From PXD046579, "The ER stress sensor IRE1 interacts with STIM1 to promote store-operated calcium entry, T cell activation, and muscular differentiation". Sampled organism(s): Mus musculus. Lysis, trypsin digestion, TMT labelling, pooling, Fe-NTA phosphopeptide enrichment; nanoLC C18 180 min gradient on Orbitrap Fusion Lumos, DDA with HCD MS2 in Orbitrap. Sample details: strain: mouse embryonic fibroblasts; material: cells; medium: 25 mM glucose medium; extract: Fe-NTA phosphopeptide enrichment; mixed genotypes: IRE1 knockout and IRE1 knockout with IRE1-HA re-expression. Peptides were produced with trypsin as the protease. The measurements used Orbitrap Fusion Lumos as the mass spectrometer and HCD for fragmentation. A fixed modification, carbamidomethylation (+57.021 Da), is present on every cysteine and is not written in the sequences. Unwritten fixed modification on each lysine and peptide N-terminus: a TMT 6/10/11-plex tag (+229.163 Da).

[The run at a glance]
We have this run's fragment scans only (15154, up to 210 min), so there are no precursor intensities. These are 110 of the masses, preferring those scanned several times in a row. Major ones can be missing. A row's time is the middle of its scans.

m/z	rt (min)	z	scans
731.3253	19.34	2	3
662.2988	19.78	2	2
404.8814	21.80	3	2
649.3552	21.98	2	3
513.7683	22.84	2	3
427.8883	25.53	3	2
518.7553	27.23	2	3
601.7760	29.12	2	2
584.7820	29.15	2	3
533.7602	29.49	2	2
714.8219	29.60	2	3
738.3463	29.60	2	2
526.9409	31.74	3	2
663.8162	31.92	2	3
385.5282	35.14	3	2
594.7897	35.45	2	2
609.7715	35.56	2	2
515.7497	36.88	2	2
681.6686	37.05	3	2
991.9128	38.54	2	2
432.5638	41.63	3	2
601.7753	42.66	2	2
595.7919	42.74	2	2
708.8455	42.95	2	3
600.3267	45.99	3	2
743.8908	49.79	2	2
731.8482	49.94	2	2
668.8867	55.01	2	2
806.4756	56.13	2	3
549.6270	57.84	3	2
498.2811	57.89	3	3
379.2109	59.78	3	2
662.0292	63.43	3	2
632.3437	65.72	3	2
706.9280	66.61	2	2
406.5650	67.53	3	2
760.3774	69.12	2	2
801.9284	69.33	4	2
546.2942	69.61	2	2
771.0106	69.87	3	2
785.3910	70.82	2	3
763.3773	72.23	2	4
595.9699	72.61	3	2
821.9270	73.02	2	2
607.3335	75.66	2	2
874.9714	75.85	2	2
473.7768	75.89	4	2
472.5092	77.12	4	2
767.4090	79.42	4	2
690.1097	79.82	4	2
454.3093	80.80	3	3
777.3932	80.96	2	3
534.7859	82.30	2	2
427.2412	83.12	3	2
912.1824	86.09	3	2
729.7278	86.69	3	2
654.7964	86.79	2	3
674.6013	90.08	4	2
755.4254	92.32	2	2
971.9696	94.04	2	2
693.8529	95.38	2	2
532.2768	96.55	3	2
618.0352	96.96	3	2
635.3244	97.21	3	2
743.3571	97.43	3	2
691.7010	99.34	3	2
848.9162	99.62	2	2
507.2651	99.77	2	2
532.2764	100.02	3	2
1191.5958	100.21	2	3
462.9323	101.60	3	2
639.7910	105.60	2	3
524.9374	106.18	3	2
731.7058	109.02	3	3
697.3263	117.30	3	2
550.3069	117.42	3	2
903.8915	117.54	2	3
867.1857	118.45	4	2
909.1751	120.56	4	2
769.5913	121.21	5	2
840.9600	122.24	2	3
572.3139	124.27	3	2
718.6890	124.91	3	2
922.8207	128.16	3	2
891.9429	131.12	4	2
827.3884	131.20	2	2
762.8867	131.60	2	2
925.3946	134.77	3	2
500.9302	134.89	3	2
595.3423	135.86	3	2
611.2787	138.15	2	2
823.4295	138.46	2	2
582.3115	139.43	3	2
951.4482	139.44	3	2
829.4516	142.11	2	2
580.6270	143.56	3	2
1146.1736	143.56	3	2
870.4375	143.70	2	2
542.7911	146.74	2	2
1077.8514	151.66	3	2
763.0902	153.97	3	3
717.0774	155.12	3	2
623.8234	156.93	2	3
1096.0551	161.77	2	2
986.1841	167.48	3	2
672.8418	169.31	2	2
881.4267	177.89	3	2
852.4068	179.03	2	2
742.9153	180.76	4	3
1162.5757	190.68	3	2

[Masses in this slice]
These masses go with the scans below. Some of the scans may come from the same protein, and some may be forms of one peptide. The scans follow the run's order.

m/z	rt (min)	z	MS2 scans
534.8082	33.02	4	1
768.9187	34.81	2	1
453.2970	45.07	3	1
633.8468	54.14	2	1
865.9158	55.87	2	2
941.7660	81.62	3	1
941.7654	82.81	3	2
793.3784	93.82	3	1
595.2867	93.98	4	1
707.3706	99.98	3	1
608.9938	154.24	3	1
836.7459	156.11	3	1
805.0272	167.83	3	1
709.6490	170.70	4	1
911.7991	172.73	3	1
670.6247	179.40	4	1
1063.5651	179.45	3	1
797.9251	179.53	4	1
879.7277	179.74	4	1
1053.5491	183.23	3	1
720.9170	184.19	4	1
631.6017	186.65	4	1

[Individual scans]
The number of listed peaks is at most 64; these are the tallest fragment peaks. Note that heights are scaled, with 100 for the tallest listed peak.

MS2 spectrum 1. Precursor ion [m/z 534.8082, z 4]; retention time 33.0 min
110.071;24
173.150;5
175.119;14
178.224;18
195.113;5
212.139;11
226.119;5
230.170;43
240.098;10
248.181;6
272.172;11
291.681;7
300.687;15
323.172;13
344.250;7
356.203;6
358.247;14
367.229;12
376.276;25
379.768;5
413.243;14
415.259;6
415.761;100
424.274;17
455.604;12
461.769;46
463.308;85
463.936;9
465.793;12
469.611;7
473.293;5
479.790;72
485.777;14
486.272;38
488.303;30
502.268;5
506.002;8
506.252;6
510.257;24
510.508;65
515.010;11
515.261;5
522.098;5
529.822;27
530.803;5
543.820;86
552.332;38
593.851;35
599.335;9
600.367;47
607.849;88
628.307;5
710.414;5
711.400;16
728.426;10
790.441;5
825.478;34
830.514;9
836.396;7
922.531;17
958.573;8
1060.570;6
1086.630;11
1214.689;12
Rank 1: KGADQQQPPQHSK [0.99]
From: Roquin-1 (Rc3h1, Q4VGL6)
Interpreted peaks: 110.071 [imm(H)]; 195.113 [int PP]; 226.119 [int QP]; 230.170 [whole tag]; 291.681 [y3-H2O++]; 300.687 [y3++]; 323.172 [int QPP]; 356.203 [y4-NH3++]; 358.247 [b3++]; 376.276 [y1]; 413.243 [y5++]; 415.761 [b4++]; 461.769 [y6++]; 463.308 [y2]; 479.790 [b5++]; 543.820 [b6++]; 599.335 [b7-NH3++]; 600.367 [y3]; 607.849 [b7++]; 710.414 [y4-H2O]; 711.400 [y4-NH3]; 728.426 [y4]; 825.478 [y5]; 830.514 [b4]; 922.531 [y6]; 958.573 [b5]; 1086.630 [b6]; 1214.689 [b7]

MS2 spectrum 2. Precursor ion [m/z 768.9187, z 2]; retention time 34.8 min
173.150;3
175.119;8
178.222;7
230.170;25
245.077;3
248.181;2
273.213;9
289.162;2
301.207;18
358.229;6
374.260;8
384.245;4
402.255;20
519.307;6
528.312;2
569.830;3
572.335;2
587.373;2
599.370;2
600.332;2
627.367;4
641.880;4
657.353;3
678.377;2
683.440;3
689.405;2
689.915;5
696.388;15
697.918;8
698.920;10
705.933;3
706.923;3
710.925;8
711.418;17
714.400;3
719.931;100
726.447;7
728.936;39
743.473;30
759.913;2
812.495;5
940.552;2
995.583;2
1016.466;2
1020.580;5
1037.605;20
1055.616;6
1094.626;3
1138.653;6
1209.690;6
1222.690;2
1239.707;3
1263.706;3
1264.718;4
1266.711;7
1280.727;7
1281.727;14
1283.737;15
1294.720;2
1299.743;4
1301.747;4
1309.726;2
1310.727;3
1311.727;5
Rank 1: ATPQS[Phospho]PKNR [0.99]
From: Inner centromere protein (Incenp, Q9WU62)
Interpreted peaks: 175.119 [y1]; 230.170 [whole tag]; 273.213 [a1]; 289.162 [y2]; 301.207 [b1]; 374.260 [a2]; 384.245 [b2-H2O]; 402.255 [b2]; 519.307 [y7-H3PO4++]; 569.830 [y8-H3PO4++]; 599.370 [a4]; 627.367 [b4]; 696.388 [b5-H3PO4]; 719.931 [prec-H3PO4++]; 726.447 [y4-NH3]; 743.473 [y4]; 759.913 [prec-H2O++]; 812.495 [y5-H3PO4]; 940.552 [y6-H3PO4]; 1037.605 [y7-H3PO4]; 1138.653 [y8-H3PO4]

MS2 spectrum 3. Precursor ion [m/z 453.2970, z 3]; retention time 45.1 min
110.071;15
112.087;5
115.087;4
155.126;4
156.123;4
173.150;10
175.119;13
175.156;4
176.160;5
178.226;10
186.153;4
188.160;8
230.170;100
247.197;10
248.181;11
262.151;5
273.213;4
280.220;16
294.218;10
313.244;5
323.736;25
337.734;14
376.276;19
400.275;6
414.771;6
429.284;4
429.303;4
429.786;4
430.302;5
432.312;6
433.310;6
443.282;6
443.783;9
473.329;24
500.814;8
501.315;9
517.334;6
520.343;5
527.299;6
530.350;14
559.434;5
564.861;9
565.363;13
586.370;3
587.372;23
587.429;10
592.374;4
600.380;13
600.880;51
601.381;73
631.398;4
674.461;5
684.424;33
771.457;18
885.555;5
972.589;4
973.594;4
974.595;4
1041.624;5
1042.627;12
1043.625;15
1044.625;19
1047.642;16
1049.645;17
Rank 1: KSPGGPK [0.99]
From: Apoptosis inhibitor 5 (Api5, O35841)
Interpreted peaks: 230.170 [whole tag]; 294.218 [b1++]; 337.734 [b2++]; 376.276 [y1]; 414.771 [b4++]; 443.282 [b5++]; 473.329 [y2]; 530.350 [y3]; 559.434 [a1]; 587.372 [y4]; 587.429 [b1]; 674.461 [b2]; 684.424 [y5]; 771.457 [y6]; 885.555 [b5]

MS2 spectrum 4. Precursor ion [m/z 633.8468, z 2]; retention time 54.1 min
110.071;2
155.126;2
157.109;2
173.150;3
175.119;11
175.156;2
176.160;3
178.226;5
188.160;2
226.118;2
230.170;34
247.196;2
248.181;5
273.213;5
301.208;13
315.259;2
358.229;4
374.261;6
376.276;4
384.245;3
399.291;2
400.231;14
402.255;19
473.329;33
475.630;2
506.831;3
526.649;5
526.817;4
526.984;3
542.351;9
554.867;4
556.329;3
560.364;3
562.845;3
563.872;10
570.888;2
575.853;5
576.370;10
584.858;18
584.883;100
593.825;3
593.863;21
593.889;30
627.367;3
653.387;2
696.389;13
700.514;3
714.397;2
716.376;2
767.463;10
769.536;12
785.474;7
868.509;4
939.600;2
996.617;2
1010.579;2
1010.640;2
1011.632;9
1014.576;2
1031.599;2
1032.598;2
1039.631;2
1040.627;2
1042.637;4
Compared with scan 2, the neutral mass is about 270.14 Da lighter. The peaks in common include that scan's b1, b2 and b4. Moved by the same mass: scan 2's y4 to 473.329 (y2 here).
Rank 1: ATPQS[Phospho]PK [0.99]
From: Inner centromere protein (Incenp, Q9WU62)
Interpreted peaks: 230.170 [whole tag]; 273.213 [a1]; 301.208 [b1]; 374.261 [a2]; 376.276 [y1]; 384.245 [b2-H2O]; 402.255 [b2]; 473.329 [y2]; 542.351 [y3-H3PO4]; 584.858 [prec-H3PO4++]; 627.367 [b4]; 696.389 [b5-H3PO4]; 767.463 [y5-H3PO4]; 868.509 [y6-H3PO4]

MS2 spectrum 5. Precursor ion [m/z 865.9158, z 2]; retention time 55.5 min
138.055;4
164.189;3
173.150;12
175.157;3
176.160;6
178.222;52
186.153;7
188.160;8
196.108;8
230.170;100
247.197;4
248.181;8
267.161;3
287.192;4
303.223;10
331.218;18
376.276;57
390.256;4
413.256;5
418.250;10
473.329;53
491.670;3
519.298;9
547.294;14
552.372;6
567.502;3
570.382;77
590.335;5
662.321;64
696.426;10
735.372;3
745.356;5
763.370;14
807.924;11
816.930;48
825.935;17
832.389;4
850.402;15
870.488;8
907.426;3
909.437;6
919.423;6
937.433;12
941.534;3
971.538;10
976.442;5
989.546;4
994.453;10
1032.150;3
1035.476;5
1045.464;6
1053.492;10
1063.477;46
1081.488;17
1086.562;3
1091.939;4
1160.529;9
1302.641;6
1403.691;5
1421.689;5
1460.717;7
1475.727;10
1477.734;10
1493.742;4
Rank 1: TSEDTSSGS[Phospho]PPK [0.99]
From: Apoptosis inhibitor 5 (Api5, O35841)
Interpreted peaks: 230.170 [whole tag]; 303.223 [a1]; 331.218 [b1]; 376.276 [y1]; 390.256 [a2]; 418.250 [b2]; 473.329 [y2]; 519.298 [a3]; 547.294 [b3]; 552.372 [y3-H2O]; 570.382 [y3]; 662.321 [b4]; 696.426 [y5-H3PO4]; 735.372 [a5]; 745.356 [b5-H2O]; 763.370 [b5]; 816.930 [prec-H3PO4++]; 832.389 [b6-H2O]; 850.402 [b6]; 870.488 [y7-H3PO4]; 909.437 [a7]; 919.423 [b7-H2O]; 937.433 [b7]; 971.538 [y8-H3PO4]; 976.442 [b8-H2O]; 994.453 [b8]; 1063.477 [b9-H3PO4]; 1086.562 [y9-H3PO4]; 1160.529 [b10-H3PO4]; 1302.641 [y11-H3PO4]

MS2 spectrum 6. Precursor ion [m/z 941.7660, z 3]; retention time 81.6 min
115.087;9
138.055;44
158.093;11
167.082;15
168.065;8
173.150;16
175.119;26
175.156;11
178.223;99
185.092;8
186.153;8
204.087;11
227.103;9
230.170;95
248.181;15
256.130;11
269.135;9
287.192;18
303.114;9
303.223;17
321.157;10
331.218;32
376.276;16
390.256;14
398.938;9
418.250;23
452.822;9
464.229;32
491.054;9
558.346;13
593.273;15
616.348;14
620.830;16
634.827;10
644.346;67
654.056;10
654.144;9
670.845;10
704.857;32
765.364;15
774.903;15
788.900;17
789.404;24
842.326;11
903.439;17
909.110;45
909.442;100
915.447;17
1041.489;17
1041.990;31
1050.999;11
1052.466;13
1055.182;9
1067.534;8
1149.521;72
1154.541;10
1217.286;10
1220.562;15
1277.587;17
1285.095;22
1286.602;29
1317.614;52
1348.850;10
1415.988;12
Rank 1: TSPEPQRENAS[Phospho]PAPGTTAEEAMSR [0.90]
From: Large proline-rich protein BAG6 (Bag6, Q9Z1R2)
Interpreted peaks: 158.093 [y1-NH3]; 175.119 [y1]; 230.170 [whole tag]; 256.130 [int PGT]; 303.223 [a1]; 331.218 [b1]; 390.256 [a2]; 418.250 [b2]; 464.229 [y4]; 593.273 [y5]; 616.348 [a4]; 634.827 [b9++]; 644.346 [b4]; 704.857 [b11-H3PO4++]; 788.900 [b13-H3PO4++]; 789.404 [b13-H3PO4++ isotope]; 909.110 [prec-H3PO4+++]; 909.442 [prec-H3PO4+++ isotope]; 1041.489 [y20-H3PO4++]; 1041.990 [y20-H3PO4++ isotope]; 1052.466 [y10]; 1149.521 [y11]; 1154.541 [y22-H3PO4++]; 1220.562 [y12]; 1317.614 [y13]

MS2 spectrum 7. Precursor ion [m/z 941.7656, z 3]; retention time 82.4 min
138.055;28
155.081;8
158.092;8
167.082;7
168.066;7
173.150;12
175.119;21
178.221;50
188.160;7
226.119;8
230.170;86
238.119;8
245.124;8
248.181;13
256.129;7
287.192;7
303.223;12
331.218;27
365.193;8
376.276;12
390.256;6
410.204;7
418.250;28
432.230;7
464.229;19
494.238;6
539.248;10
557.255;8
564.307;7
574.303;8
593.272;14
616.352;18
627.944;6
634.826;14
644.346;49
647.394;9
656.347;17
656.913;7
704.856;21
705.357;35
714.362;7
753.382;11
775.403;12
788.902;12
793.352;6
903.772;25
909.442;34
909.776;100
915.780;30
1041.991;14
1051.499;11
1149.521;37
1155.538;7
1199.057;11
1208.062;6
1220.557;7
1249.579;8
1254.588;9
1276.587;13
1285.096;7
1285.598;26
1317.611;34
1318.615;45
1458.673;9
Same precursor as scan 6. Recurring here: scan 6's b4, b9++, y1, y4, y5, y11, y12 and y13.
Rank 1: TSPEPQRENAS[Phospho]PAPGTTAEEAMSR [0.99]
From: Large proline-rich protein BAG6 (Bag6, Q9Z1R2)
Interpreted peaks: 158.092 [y1-NH3]; 175.119 [y1]; 226.119 [int APG]; 230.170 [whole tag]; 238.119 [int PGT-H2O]; 245.124 [y2-NH3]; 256.129 [int PGT]; 303.223 [a1]; 331.218 [b1]; 390.256 [a2]; 418.250 [b2]; 464.229 [y4]; 557.255 [int PGTTAE]; 593.272 [y5]; 616.352 [a4]; 634.826 [b9++]; 644.346 [b4]; 704.856 [b11-H3PO4++]; 705.357 [b11-H3PO4++ isotope]; 753.382 [b12-H3PO4++]; 788.902 [b13-H3PO4++]; 793.352 [y7]; 1051.499 [b18++]; 1149.521 [y11]; 1220.557 [y12]; 1317.611 [y13]; 1318.615 [y13 isotope]

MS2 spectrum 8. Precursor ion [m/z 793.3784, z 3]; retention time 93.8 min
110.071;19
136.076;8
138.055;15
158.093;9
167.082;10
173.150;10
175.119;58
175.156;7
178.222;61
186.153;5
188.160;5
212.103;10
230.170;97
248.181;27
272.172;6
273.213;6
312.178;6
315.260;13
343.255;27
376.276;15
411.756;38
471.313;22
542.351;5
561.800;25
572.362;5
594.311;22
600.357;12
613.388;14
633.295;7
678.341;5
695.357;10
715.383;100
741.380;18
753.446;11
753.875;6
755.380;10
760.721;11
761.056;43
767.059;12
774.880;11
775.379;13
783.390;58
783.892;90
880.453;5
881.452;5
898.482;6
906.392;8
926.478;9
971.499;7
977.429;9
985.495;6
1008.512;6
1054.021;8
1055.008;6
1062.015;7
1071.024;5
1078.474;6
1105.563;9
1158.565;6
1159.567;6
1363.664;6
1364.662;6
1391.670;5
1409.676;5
Rank 1: LQEDPNYS[Phospho]PQRFPNAHR [0.99]
From: Large proline-rich protein BAG6 (Bag6, Q9Z1R2)
Interpreted peaks: 110.071 [imm(H)]; 136.076 [imm(Y)]; 158.093 [y1-NH3]; 175.119 [y1]; 212.103 [int PN]; 230.170 [whole tag]; 312.178 [y2]; 315.260 [a1]; 343.255 [b1]; 471.313 [b2]; 561.800 [y9++]; 572.362 [a3]; 594.311 [y5]; 600.357 [b3]; 715.383 [b4]; 741.380 [y6]; 760.721 [prec-H3PO4+++]; 783.390 [y13-H3PO4++]; 783.892 [y13-H3PO4++ isotope]; 880.453 [y7-NH3]; 881.452 [y7-NH3 isotope]; 898.482 [a6]; 926.478 [b6]; 1008.512 [y8-NH3]; 1105.563 [y9-NH3]; 1158.565 [b8-H3PO4]; 1159.567 [b8-H3PO4 isotope]

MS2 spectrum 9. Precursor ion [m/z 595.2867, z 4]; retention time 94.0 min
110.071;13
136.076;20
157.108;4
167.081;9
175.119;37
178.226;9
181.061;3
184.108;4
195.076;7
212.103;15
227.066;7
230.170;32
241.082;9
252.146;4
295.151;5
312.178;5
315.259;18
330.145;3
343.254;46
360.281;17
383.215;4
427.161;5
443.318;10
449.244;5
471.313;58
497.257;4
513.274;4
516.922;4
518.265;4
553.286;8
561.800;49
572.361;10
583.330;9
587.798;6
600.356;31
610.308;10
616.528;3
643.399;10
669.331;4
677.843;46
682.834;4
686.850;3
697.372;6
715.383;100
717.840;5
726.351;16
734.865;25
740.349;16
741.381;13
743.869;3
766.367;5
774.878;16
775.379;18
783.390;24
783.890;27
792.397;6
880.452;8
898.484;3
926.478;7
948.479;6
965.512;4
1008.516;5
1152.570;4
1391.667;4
The same neutral mass as scan 8, at another charge and at about the same time. Shared peaks include scan 8's b2, b3, b4, b6, y1, y2, y6 and y9++.
Rank 1: LQEDPNYS[Phospho]PQRFPNAHR [0.99]
From: Large proline-rich protein BAG6 (Bag6, Q9Z1R2)
Interpreted peaks: 110.071 [imm(H)]; 136.076 [imm(Y)]; 157.108 [y1-H2O]; 175.119 [y1]; 184.108 [int PN-CO]; 212.103 [int PN]; 230.170 [whole tag]; 295.151 [y2-NH3]; 312.178 [y2]; 315.259 [a1]; 343.254 [b1]; 383.215 [y3]; 443.318 [a2]; 449.244 [y7++]; 471.313 [b2]; 497.257 [y4]; 513.274 [y8++]; 553.286 [y9-NH3++]; 561.800 [y9++]; 572.361 [a3]; 583.330 [b3-NH3]; 600.356 [b3]; 677.843 [y11-H3PO4++]; 697.372 [b4-H2O]; 715.383 [b4]; 734.865 [y12-H3PO4++]; 741.381 [y6]; 783.390 [y13-H3PO4++]; 783.890 [y13-H3PO4++ isotope]; 880.452 [y7-NH3]; 898.484 [a6]; 926.478 [b6]; 1008.516 [y8-NH3]

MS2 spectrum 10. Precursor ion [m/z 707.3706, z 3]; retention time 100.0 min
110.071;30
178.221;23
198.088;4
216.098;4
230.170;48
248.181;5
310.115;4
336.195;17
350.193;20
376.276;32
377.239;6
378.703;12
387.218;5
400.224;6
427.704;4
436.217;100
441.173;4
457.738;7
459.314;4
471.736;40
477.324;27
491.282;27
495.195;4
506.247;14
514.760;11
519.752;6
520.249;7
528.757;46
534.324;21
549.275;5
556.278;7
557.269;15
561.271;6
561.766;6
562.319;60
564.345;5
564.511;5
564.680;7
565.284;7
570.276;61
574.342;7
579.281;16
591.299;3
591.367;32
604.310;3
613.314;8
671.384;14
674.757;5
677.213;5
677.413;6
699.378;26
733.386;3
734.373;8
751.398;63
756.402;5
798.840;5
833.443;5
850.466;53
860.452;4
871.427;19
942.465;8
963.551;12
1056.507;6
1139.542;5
Rank 1: FNAHGDANTIVCNTK [0.99]
From: Galectin-1 (Lgals1, P16045)
Interpreted peaks: 110.071 [imm(H)]; 198.088 [int NT-H2O]; 216.098 [int NT]; 230.170 [whole tag]; 310.115 [int HGD]; 350.193 [b4++]; 376.276 [y1]; 377.239 [b1]; 378.703 [b5++]; 427.704 [b6-NH3++]; 436.217 [b6++]; 459.314 [y2-H2O]; 471.736 [b7++]; 477.324 [y2]; 491.282 [b2]; 519.752 [b8-H2O++]; 520.249 [b8-NH3++]; 528.757 [b8++]; 534.324 [a3]; 562.319 [b3]; 570.276 [b9-H2O++]; 574.342 [y3-NH3]; 579.281 [b9++]; 591.367 [y3]; 671.384 [a4]; 699.378 [b4]; 733.386 [y4-H2O]; 734.373 [y4-NH3]; 751.398 [y4]; 756.402 [b5]; 833.443 [y5-NH3]; 850.466 [y5]; 871.427 [b6]; 942.465 [b7]; 963.551 [y6]; 1056.507 [b8]; 1139.542 [b9-H2O]

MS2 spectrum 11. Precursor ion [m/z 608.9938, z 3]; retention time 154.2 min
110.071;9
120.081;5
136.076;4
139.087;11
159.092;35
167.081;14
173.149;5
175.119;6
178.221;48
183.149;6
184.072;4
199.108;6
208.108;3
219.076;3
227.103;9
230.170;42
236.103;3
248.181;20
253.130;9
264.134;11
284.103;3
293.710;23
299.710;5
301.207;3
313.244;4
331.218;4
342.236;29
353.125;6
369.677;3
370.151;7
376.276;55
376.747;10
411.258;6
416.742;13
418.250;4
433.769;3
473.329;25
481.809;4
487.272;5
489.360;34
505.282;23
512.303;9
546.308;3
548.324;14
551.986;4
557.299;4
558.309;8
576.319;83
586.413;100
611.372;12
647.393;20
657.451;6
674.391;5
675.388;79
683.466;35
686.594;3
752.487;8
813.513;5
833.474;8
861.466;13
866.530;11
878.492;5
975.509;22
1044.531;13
Rank 1: TSSAVWNS[Phospho]PPLK [0.99]
From: Inner centromere protein (Incenp, Q9WU62)
Interpreted peaks: 159.092 [imm(W)]; 230.170 [whole tag]; 293.710 [y3++]; 331.218 [b1]; 342.236 [y4++]; 376.276 [y1]; 376.747 [y5-H3PO4++]; 418.250 [b2]; 433.769 [y6-H3PO4++]; 487.272 [b3-H2O]; 489.360 [y2]; 505.282 [b3]; 548.324 [a4]; 558.309 [b4-H2O]; 576.319 [b4]; 586.413 [y3]; 647.393 [a5]; 675.388 [b5]; 683.466 [y4]; 752.487 [y5-H3PO4]; 833.474 [a6]; 861.466 [b6]; 866.530 [y6-H3PO4]; 975.509 [b7]; 1044.531 [b8-H3PO4]

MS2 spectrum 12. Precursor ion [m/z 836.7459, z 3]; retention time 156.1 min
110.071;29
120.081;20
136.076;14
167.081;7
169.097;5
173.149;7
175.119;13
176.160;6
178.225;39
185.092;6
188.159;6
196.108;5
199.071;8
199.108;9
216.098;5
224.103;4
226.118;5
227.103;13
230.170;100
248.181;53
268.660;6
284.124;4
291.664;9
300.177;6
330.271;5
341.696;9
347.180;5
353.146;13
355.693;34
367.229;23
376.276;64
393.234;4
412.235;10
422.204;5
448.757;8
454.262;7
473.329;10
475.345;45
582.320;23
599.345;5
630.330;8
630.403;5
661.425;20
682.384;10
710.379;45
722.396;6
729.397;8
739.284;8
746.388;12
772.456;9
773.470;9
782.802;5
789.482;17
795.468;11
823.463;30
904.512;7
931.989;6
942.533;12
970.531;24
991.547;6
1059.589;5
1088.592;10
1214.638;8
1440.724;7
Rank 1: HSQQLFPEGS[Phospho]PSDQWVK [0.99]
From: m7GpppN-mRNA hydrolase (Dcp2, Q9CYC6)
Interpreted peaks: 110.071 [imm(H)]; 120.081 [imm(F)]; 167.081 [int PS-H2O]; 185.092 [int PS]; 199.108 [int PE-CO]; 216.098 [int SQ]; 227.103 [int PE]; 230.170 [whole tag]; 284.124 [int PEG]; 291.664 [b3++]; 347.180 [b4-NH3++]; 355.693 [b4++]; 367.229 [b1]; 376.276 [y1]; 412.235 [b5++]; 454.262 [b2]; 475.345 [y2]; 582.320 [b3]; 661.425 [y3]; 682.384 [a4]; 710.379 [b4]; 772.456 [y4-NH3]; 789.482 [y4]; 795.468 [a5]; 823.463 [b5]; 904.512 [y5]; 942.533 [a6]; 970.531 [b6]; 991.547 [y6]; 1088.592 [y7]; 1214.638 [y9-H3PO4]; 1440.724 [y11-H3PO4]

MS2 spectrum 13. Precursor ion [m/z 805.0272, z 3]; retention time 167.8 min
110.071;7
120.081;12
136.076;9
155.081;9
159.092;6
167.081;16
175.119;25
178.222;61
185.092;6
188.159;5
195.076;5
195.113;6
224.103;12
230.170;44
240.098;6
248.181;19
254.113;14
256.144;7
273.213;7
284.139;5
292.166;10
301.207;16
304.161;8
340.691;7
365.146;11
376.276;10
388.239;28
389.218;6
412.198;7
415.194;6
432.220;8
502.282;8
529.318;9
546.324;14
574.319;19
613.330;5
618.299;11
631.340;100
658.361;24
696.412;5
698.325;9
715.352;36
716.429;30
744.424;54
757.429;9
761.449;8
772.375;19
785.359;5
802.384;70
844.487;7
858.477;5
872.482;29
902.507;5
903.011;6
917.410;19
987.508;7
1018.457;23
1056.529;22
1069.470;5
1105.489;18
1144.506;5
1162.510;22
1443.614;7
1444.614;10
Rank 1: ASWGLQDS[Phospho]PGSTDSPWQER [0.99]
From: Inner centromere protein (Incenp, Q9WU62)
Interpreted peaks: 155.081 [int PG]; 159.092 [imm(W)]; 167.081 [int SP-H2O]; 175.119 [y1]; 185.092 [int SP]; 230.170 [whole tag]; 256.144 [int PW-CO]; 273.213 [a1]; 284.139 [int PW]; 301.207 [b1]; 304.161 [y2]; 388.239 [b2]; 412.198 [int PWQ]; 415.194 [y3-NH3]; 432.220 [y3]; 546.324 [a3]; 574.319 [b3]; 613.330 [b4-H2O]; 618.299 [y4]; 631.340 [b4]; 698.325 [y5-NH3]; 715.352 [y5]; 716.429 [a5]; 744.424 [b5]; 772.375 [prec-H3PO4+++]; 785.359 [y6-NH3]; 802.384 [y6]; 844.487 [a6]; 872.482 [b6]; 917.410 [y7]; 987.508 [b7]; 1018.457 [y8]; 1056.529 [b8-H3PO4]; 1105.489 [y9]; 1144.506 [y10-H2O]; 1162.510 [y10]; 1443.614 [y13-H3PO4]; 1444.614 [y13-H3PO4 isotope]

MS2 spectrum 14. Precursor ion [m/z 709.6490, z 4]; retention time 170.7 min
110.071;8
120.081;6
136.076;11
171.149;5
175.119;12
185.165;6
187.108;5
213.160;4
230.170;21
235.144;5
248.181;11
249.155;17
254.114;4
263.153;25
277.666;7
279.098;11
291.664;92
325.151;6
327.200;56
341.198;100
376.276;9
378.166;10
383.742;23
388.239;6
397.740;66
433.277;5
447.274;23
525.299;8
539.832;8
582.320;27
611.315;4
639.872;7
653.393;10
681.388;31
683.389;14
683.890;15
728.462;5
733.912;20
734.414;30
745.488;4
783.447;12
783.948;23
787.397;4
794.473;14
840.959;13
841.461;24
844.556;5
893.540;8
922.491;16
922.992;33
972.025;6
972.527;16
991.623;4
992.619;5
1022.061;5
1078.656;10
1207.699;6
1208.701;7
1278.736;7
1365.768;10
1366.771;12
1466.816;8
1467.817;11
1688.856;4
Rank 1: GTHGVIVVYDVTSAESFVNVKR [0.99]
From: Ras-related protein Rab-35 (Rab35, Q6PHN9)
Interpreted peaks: 110.071 [imm(H)]; 120.081 [imm(F)]; 136.076 [imm(Y)]; 175.119 [y1]; 185.165 [int VI-CO]; 213.160 [int VI]; 230.170 [whole tag]; 263.153 [b3++]; 279.098 [int YD]; 291.664 [b4++]; 341.198 [b5++]; 378.166 [int VYD]; 388.239 [b2]; 397.740 [b6++]; 447.274 [b7++]; 525.299 [b3]; 539.832 [y7++]; 582.320 [b4]; 639.872 [y9++]; 653.393 [a5]; 681.388 [b5]; 683.389 [y10++]; 683.890 [y10++ isotope]; 728.462 [y4-NH3]; 733.912 [y11++]; 734.414 [y11++ isotope]; 745.488 [y4]; 783.447 [y12++]; 783.948 [y12++ isotope]; 794.473 [b6]; 840.959 [y13++]; 841.461 [y13++ isotope]; 844.556 [y5]; 893.540 [b7]; 922.491 [y14++]; 922.992 [b16++]; 972.025 [y15++]; 991.623 [y6]; 992.619 [b8]; 1078.656 [y7]; 1207.699 [y8]; 1208.701 [y8 isotope]; 1278.736 [y9]; 1365.768 [y10]; 1366.771 [y10 isotope]; 1466.816 [y11]; 1467.817 [y11 isotope]

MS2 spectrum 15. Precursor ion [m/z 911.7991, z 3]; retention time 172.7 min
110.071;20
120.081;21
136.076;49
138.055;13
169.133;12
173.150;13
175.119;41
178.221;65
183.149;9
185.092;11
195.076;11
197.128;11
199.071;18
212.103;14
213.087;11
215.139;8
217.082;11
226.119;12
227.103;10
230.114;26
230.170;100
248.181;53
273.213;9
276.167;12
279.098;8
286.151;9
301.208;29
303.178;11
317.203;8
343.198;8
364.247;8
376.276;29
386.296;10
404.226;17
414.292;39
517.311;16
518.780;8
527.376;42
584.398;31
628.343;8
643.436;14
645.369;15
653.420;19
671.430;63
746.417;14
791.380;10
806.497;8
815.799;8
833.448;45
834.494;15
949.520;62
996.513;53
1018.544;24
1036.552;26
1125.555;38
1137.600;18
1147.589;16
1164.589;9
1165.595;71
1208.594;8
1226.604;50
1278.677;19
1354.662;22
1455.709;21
Rank 1: AILGSYDSELTQTEYSTQLTQR [0.99]
From: Mitotic spindle assembly checkpoint protein MAD1 (Mad1l1, Q9WTX8)
Interpreted peaks: 136.076 [imm(Y)]; 175.119 [y1]; 197.128 [int LT-H2O]; 199.071 [int SE-H2O]; 212.103 [int TQ-H2O]; 215.139 [int LT]; 217.082 [int SE]; 230.114 [int TQ]; 230.170 [whole tag]; 273.213 [a1]; 279.098 [int YD]; 286.151 [y2-NH3]; 301.208 [b1]; 303.178 [y2]; 343.198 [int LTQ]; 386.296 [a2]; 404.226 [y3]; 414.292 [b2]; 517.311 [y4]; 527.376 [b3]; 584.398 [b4]; 628.343 [y5-NH3]; 643.436 [a5]; 645.369 [y5]; 653.420 [b5-H2O]; 671.430 [b5]; 746.417 [y6]; 806.497 [a6]; 833.448 [y7]; 834.494 [b6]; 949.520 [b7]; 996.513 [y8]; 1018.544 [b8-H2O]; 1036.552 [b8]; 1125.555 [y9]; 1137.600 [a9]; 1147.589 [b9-H2O]; 1165.595 [b9]; 1208.594 [y10-H2O]; 1226.604 [y10]; 1278.677 [b10]; 1354.662 [y11]; 1455.709 [y12]

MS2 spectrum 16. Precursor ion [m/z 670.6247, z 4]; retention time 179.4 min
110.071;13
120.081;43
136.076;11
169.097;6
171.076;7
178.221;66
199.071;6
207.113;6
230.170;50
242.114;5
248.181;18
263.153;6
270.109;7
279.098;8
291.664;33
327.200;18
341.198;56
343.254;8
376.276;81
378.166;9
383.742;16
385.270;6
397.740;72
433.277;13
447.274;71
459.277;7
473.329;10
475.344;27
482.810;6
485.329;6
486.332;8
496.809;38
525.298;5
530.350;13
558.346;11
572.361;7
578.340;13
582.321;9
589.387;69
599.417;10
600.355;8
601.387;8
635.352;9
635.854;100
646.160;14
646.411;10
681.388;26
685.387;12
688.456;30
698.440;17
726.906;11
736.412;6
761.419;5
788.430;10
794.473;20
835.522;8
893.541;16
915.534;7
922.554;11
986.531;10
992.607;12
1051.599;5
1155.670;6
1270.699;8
Against scan 14, this peptide measures about 156.10 Da lighter. Recurring here: scan 14's b4++, b5, b5++, b6, b6++, b7, b7++ and b8. Moved by the same mass: that scan's y4 to 589.387 (y3 here), y5 to 688.456 (y4 here), y6 to 835.522 (y5 here), y7 to 922.554 (y6 here), y8 to 1051.599 (y7 here).
Rank 1: GTHGVIVVYDVTSAESFVNVK [0.99]
From: Ras-related protein Rab-35 (Rab35, Q6PHN9)
Interpreted peaks: 110.071 [imm(H)]; 120.081 [imm(F)]; 136.076 [imm(Y)]; 230.170 [whole tag]; 263.153 [b3++]; 279.098 [int YD]; 291.664 [b4++]; 341.198 [b5++]; 376.276 [y1]; 378.166 [int VYD]; 397.740 [b6++]; 447.274 [b7++]; 475.344 [y2]; 496.809 [b8++]; 525.298 [b3]; 572.361 [y3-NH3]; 578.340 [b9++]; 582.321 [b4]; 589.387 [y3]; 635.854 [b10++]; 681.388 [b5]; 685.387 [b11++]; 688.456 [y4]; 726.906 [b12-H2O++]; 794.473 [b6]; 835.522 [y5]; 893.541 [b7]; 922.554 [y6]; 992.607 [b8]; 1051.599 [y7]; 1155.670 [b9]; 1270.699 [b10]

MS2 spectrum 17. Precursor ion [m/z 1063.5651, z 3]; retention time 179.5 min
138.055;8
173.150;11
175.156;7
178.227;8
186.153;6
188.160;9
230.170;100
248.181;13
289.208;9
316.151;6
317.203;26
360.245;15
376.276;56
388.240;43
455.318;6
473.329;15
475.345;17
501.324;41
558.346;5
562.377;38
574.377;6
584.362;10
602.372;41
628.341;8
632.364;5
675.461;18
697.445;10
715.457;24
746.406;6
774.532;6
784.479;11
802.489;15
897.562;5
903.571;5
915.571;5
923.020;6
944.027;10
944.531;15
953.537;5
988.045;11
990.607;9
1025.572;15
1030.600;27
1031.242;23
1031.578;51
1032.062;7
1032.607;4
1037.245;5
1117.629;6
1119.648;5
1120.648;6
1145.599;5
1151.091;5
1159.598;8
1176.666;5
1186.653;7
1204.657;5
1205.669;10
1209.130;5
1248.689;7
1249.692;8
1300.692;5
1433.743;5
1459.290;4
Rank 1: SALTLSLDSSPKS[Phospho]DEESEVISVK [0.85]; else SALTLSLDSS[Phospho]PKSDEESEVISVK [0.10]
Same sequence; the site is what is uncertain.
From: DNA excision repair protein ERCC-6-like (Ercc6l, Q8BHK9)
Interpreted peaks, assuming the first: 230.170 [whole tag]; 289.208 [a1]; 316.151 [int SLD]; 317.203 [b1]; 360.245 [a2]; 376.276 [y1]; 388.240 [b2]; 455.318 [int PK]; 473.329 [a3]; 475.345 [y2]; 501.324 [b3]; 562.377 [y3]; 574.377 [a4]; 584.362 [b4-H2O]; 602.372 [b4]; 675.461 [y4]; 697.445 [b5-H2O]; 715.457 [b5]; 774.532 [y5]; 784.479 [b6-H2O]; 802.489 [b6]; 897.562 [b7-H2O]; 903.571 [y6]; 915.571 [b7]; 944.027 [y13-H3PO4++]; 944.531 [y13-H3PO4++ isotope]; 990.607 [y7]; 1030.600 [b8]; 1117.629 [b9]; 1119.648 [y8]; 1120.648 [y8 isotope]; 1176.666 [a10]; 1186.653 [b10-H2O]; 1204.657 [b10]; 1248.689 [y9]; 1249.692 [y9 isotope]

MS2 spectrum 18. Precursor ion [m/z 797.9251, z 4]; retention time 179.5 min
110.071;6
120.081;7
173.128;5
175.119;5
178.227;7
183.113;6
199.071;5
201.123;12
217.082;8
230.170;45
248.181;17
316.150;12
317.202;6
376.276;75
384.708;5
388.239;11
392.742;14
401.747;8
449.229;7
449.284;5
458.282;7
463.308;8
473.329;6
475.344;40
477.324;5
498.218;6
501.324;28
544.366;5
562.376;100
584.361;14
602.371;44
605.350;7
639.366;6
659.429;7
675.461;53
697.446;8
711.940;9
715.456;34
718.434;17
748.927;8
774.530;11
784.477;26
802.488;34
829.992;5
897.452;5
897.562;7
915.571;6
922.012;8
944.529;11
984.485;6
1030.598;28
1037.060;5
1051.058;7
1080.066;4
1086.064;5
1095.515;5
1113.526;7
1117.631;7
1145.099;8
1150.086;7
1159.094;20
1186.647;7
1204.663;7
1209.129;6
Same neutral mass as scan 17, in a different charge state and at about the same time. Shared peaks include scan 17's b8, b9, b10, y1, y2, y3, y4 and y5.
Rank 1: SALTLSLDSSPKS[Phospho]DEESEVISVK [0.75]; else SALTLSLDSS[Phospho]PKSDEESEVISVK [0.15]; else SALTLSLDSSPKSDEES[Phospho]EVISVK [0.05]
Same sequence; the site is what is uncertain.
From: DNA excision repair protein ERCC-6-like (Ercc6l, Q8BHK9)
Interpreted peaks, assuming the first: 173.128 [int LS-CO]; 183.113 [int LS-H2O]; 199.071 [int ES-H2O]; 201.123 [int LS]; 217.082 [int ES]; 230.170 [whole tag]; 316.150 [int SLD]; 317.202 [b1]; 376.276 [y1]; 388.239 [b2]; 473.329 [a3]; 475.344 [y2]; 501.324 [b3]; 544.366 [y3-H2O]; 562.376 [y3]; 584.361 [b4-H2O]; 602.371 [b4]; 675.461 [y4]; 697.446 [b5-H2O]; 715.456 [b5]; 774.530 [y5]; 784.477 [b6-H2O]; 802.488 [b6]; 829.992 [b12++]; 897.562 [b7-H2O]; 915.571 [b7]; 922.012 [b14-H3PO4++]; 1030.598 [b8]; 1051.058 [b16-H3PO4++]; 1117.631 [b9]; 1159.094 [b18-H3PO4++]; 1186.647 [b10-H2O]; 1204.663 [b10]

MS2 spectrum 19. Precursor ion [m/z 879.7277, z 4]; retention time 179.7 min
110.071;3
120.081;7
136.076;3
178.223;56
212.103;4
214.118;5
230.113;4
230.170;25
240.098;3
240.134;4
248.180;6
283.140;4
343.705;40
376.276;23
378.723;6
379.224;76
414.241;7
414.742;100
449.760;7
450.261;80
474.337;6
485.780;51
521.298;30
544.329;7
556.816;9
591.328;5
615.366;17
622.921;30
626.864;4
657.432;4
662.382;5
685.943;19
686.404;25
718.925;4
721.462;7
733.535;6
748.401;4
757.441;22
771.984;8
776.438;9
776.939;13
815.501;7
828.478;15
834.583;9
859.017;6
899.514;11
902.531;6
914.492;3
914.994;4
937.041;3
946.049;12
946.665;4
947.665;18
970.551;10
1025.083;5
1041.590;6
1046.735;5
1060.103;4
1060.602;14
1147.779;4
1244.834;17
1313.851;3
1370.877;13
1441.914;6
Rank 1: ATAAAAAAAAAASVASASSSSTAGS[Phospho]PTVLTKK [0.99]
From: Inner centromere protein (Incenp, Q9WU62)
Interpreted peaks: 212.103 [int AAS-H2O]; 214.118 [int AAA]; 230.113 [int AAS]; 230.170 [whole tag]; 376.276 [y1]; 474.337 [y4++]; 544.329 [b4]; 615.366 [b5]; 622.921 [y7++]; 657.432 [y8-H3PO4++]; 685.943 [y9-H3PO4++]; 686.404 [b6]; 721.462 [y10-H3PO4++]; 733.535 [y2]; 757.441 [b7]; 771.984 [y11-H3PO4++]; 815.501 [y12-H3PO4++]; 828.478 [b8]; 834.583 [y3]; 859.017 [y13-H3PO4++]; 899.514 [b9]; 902.531 [y14-H3PO4++]; 946.049 [y15-H3PO4++]; 947.665 [y4]; 970.551 [b10]; 1025.083 [y17-H3PO4++]; 1041.590 [b11]; 1046.735 [y5]; 1060.602 [y18-H3PO4++]; 1147.779 [y6]; 1244.834 [y7]; 1313.851 [y8-H3PO4]; 1370.877 [y9-H3PO4]; 1441.914 [y10-H3PO4]

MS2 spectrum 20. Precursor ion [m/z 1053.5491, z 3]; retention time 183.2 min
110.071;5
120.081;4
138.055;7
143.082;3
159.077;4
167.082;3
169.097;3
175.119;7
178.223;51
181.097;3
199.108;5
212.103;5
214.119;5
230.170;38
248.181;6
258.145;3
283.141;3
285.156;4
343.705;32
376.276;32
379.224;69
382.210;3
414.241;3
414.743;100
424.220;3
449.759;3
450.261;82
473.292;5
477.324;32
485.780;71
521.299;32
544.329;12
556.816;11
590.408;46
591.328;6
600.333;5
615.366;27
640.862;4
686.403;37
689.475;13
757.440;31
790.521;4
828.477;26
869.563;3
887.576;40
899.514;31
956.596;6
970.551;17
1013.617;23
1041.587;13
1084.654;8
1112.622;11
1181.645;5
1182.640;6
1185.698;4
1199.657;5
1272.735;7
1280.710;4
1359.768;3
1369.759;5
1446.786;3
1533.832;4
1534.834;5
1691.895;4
Compared with scan 19, the neutral mass is about 357.26 Da lighter. Recurring here: that scan's b5, b6, b7, b8, b9, b10, b11 and y1. Shifted by that mass: that scan's y3 to 477.324 (y2 here), y4 to 590.408 (y3 here), y5 to 689.475 (y4 here), y6 to 790.521 (y5 here), y7 to 887.576 (y6 here).
Rank 1: ATAAAAAAAAAASVASASSSSTAGS[Phospho]PTVLTK [0.99]
From: Inner centromere protein (Incenp, Q9WU62)
Interpreted peaks: 143.082 [int AA]; 159.077 [int AS]; 181.097 [int PT-H2O]; 199.108 [int PT]; 214.119 [int AAA]; 230.170 [whole tag]; 258.145 [int ASV]; 285.156 [int AAAA]; 376.276 [y1]; 473.292 [b3]; 477.324 [y2]; 544.329 [b4]; 590.408 [y3]; 615.366 [b5]; 686.403 [b6]; 689.475 [y4]; 757.440 [b7]; 790.521 [y5]; 828.477 [b8]; 869.563 [y6-H2O]; 887.576 [y6]; 899.514 [b9]; 956.596 [y7-H3PO4]; 970.551 [b10]; 1013.617 [y8-H3PO4]; 1041.587 [b11]; 1084.654 [y9-H3PO4]; 1112.622 [b12]; 1181.645 [b13-H2O]; 1182.640 [y9]; 1185.698 [y10-H3PO4]; 1199.657 [b13]; 1272.735 [y11-H3PO4]; 1280.710 [b14-H2O]; 1359.768 [y12-H3PO4]; 1369.759 [b15]; 1446.786 [y13-H3PO4]; 1533.832 [y14-H3PO4]; 1534.834 [y14-H3PO4 isotope]; 1691.895 [y16-H3PO4]

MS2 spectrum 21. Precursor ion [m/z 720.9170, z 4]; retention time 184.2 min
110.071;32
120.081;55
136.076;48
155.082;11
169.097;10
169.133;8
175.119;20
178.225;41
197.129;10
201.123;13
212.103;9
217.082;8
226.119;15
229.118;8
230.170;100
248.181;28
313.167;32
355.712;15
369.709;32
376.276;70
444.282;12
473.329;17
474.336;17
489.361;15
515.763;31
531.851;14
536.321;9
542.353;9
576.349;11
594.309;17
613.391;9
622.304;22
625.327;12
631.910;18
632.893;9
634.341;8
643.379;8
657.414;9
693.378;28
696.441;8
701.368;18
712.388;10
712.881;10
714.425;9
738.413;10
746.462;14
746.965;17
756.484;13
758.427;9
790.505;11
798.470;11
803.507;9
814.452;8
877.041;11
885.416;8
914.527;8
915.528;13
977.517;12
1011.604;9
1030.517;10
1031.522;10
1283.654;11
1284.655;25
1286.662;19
Rank 1: GHSNIYEVFLTQTVDTLKK [0.90]
From: Ubiquitin-like protein ISG15 (Isg15, Q64339)
Interpreted peaks: 110.071 [imm(H)]; 120.081 [imm(F)]; 136.076 [imm(Y)]; 230.170 [whole tag]; 313.167 [b4++]; 369.709 [b5++]; 376.276 [y1]; 474.336 [y4++]; 515.763 [b7++]; 531.851 [y5++]; 625.327 [b4]; 631.910 [y7++]; 738.413 [b5]; 746.462 [y9++]; 746.965 [y9++ isotope]; 1030.517 [b7]; 1031.522 [b7 isotope]

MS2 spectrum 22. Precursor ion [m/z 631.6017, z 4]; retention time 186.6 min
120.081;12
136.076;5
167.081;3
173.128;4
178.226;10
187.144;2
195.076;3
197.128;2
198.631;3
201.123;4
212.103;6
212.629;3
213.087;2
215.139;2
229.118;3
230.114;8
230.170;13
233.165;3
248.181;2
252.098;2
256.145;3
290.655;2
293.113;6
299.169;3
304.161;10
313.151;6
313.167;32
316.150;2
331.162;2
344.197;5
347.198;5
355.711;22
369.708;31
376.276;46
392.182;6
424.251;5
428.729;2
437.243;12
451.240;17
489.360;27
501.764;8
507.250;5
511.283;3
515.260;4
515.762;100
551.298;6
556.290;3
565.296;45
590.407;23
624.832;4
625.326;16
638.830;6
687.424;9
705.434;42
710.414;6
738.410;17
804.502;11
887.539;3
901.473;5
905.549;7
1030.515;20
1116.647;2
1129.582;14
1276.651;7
Against scan 21, this peptide measures about 357.26 Da lighter. The peaks in common include scan 21's b4, b4++, b5, b5++, b7, b7++ and y1.
Rank 1: GHSNIYEVFLTQTVDTLK [0.99]
From: Ubiquitin-like protein ISG15 (Isg15, Q64339)
Interpreted peaks: 120.081 [imm(F)]; 136.076 [imm(Y)]; 173.128 [int TV-CO]; 187.144 [int LT-CO]; 197.128 [int LT-H2O]; 201.123 [int TV]; 212.103 [int TQ-H2O]; 212.629 [b2++]; 215.139 [int LT]; 229.118 [int EV]; 230.114 [int TQ]; 230.170 [whole tag]; 256.145 [b3++]; 293.113 [int YE]; 304.161 [b4-H2O++]; 313.151 [int TQT-H2O]; 313.167 [b4++]; 316.150 [int TVD]; 331.162 [int TQT]; 369.708 [b5++]; 376.276 [y1]; 392.182 [int YEV]; 424.251 [b2]; 451.240 [b6++]; 489.360 [y2]; 507.250 [b7-NH3++]; 511.283 [b3]; 515.762 [b7++]; 556.290 [b8-H2O++]; 565.296 [b8++]; 590.407 [y3]; 625.326 [b4]; 638.830 [b9++]; 687.424 [y4-H2O]; 705.434 [y4]; 710.414 [a5]; 738.410 [b5]; 804.502 [y5]; 887.539 [y6-H2O]; 901.473 [b6]; 905.549 [y6]; 1030.515 [b7]; 1116.647 [y8-H2O]; 1129.582 [b8]; 1276.651 [b9]

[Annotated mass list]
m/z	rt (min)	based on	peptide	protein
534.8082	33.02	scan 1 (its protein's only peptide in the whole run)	KGADQQQPPQHSK	Rc3h1 (rests on one peptide)
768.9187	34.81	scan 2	ATPQS[Phospho]PKNR	Incenp
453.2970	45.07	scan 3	KSPGGPK	Api5
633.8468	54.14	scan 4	ATPQS[Phospho]PK	Incenp
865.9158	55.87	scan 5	TSEDTSSGS[Phospho]PPK	Api5
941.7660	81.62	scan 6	TSPEPQRENAS[Phospho]PAPGTTAEEAMSR	Bag6
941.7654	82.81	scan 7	TSPEPQRENAS[Phospho]PAPGTTAEEAMSR	Bag6
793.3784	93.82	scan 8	LQEDPNYS[Phospho]PQRFPNAHR	Bag6
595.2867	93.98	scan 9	LQEDPNYS[Phospho]PQRFPNAHR	Bag6
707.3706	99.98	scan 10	FNAHGDANTIVCNTK	Lgals1
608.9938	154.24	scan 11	TSSAVWNS[Phospho]PPLK	Incenp
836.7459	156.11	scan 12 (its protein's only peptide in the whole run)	HSQQLFPEGS[Phospho]PSDQWVK	Dcp2 (rests on one peptide)
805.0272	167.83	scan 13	ASWGLQDS[Phospho]PGSTDSPWQER	Incenp
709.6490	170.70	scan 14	GTHGVIVVYDVTSAESFVNVKR	Rab35
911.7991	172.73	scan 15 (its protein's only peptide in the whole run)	AILGSYDSELTQTEYSTQLTQR	Mad1l1 (rests on one peptide)
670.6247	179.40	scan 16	GTHGVIVVYDVTSAESFVNVK	Rab35
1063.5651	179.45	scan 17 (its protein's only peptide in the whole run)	SALTLSLDSSPKS[Phospho]DEESEVISVK (site uncertain)	Ercc6l (rests on one peptide)
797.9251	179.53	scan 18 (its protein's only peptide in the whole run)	SALTLSLDSSPKS[Phospho]DEESEVISVK (site uncertain)	Ercc6l (rests on one peptide)
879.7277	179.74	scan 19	ATAAAAAAAAAASVASASSSSTAGS[Phospho]PTVLTKK	Incenp
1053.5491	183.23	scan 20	ATAAAAAAAAAASVASASSSSTAGS[Phospho]PTVLTK	Incenp
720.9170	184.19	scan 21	GHSNIYEVFLTQTVDTLKK	Isg15
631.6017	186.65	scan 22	GHSNIYEVFLTQTVDTLK	Isg15

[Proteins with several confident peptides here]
- Scans 2, 4, 11, 13, 19 and 20: 6 peptides of Inner centromere protein (Incenp, Q9WU62). These scans cover residues 123-154, 214-222, 238-256 and 860-871 of its 880 residues.
- Scans 3 and 5: 2 peptides of Apoptosis inhibitor 5 (Api5, O35841). These scans cover residues 456-474 of its 504 residues.
- Scans 6, 7, 8 and 9: 2 peptides of Large proline-rich protein BAG6 (Bag6, Q9Z1R2). These scans cover residues 985-1008 and 1132-1148 of its 1154 residues.
- Scans 14 and 16: 2 peptides of Ras-related protein Rab-35 (Rab35, Q6PHN9). These scans cover residues 80-101 of its 201 residues.
- Scans 21 and 22: 2 peptides of Ubiquitin-like protein ISG15 (Isg15, Q64339). These scans cover residues 89-107 of its 161 residues.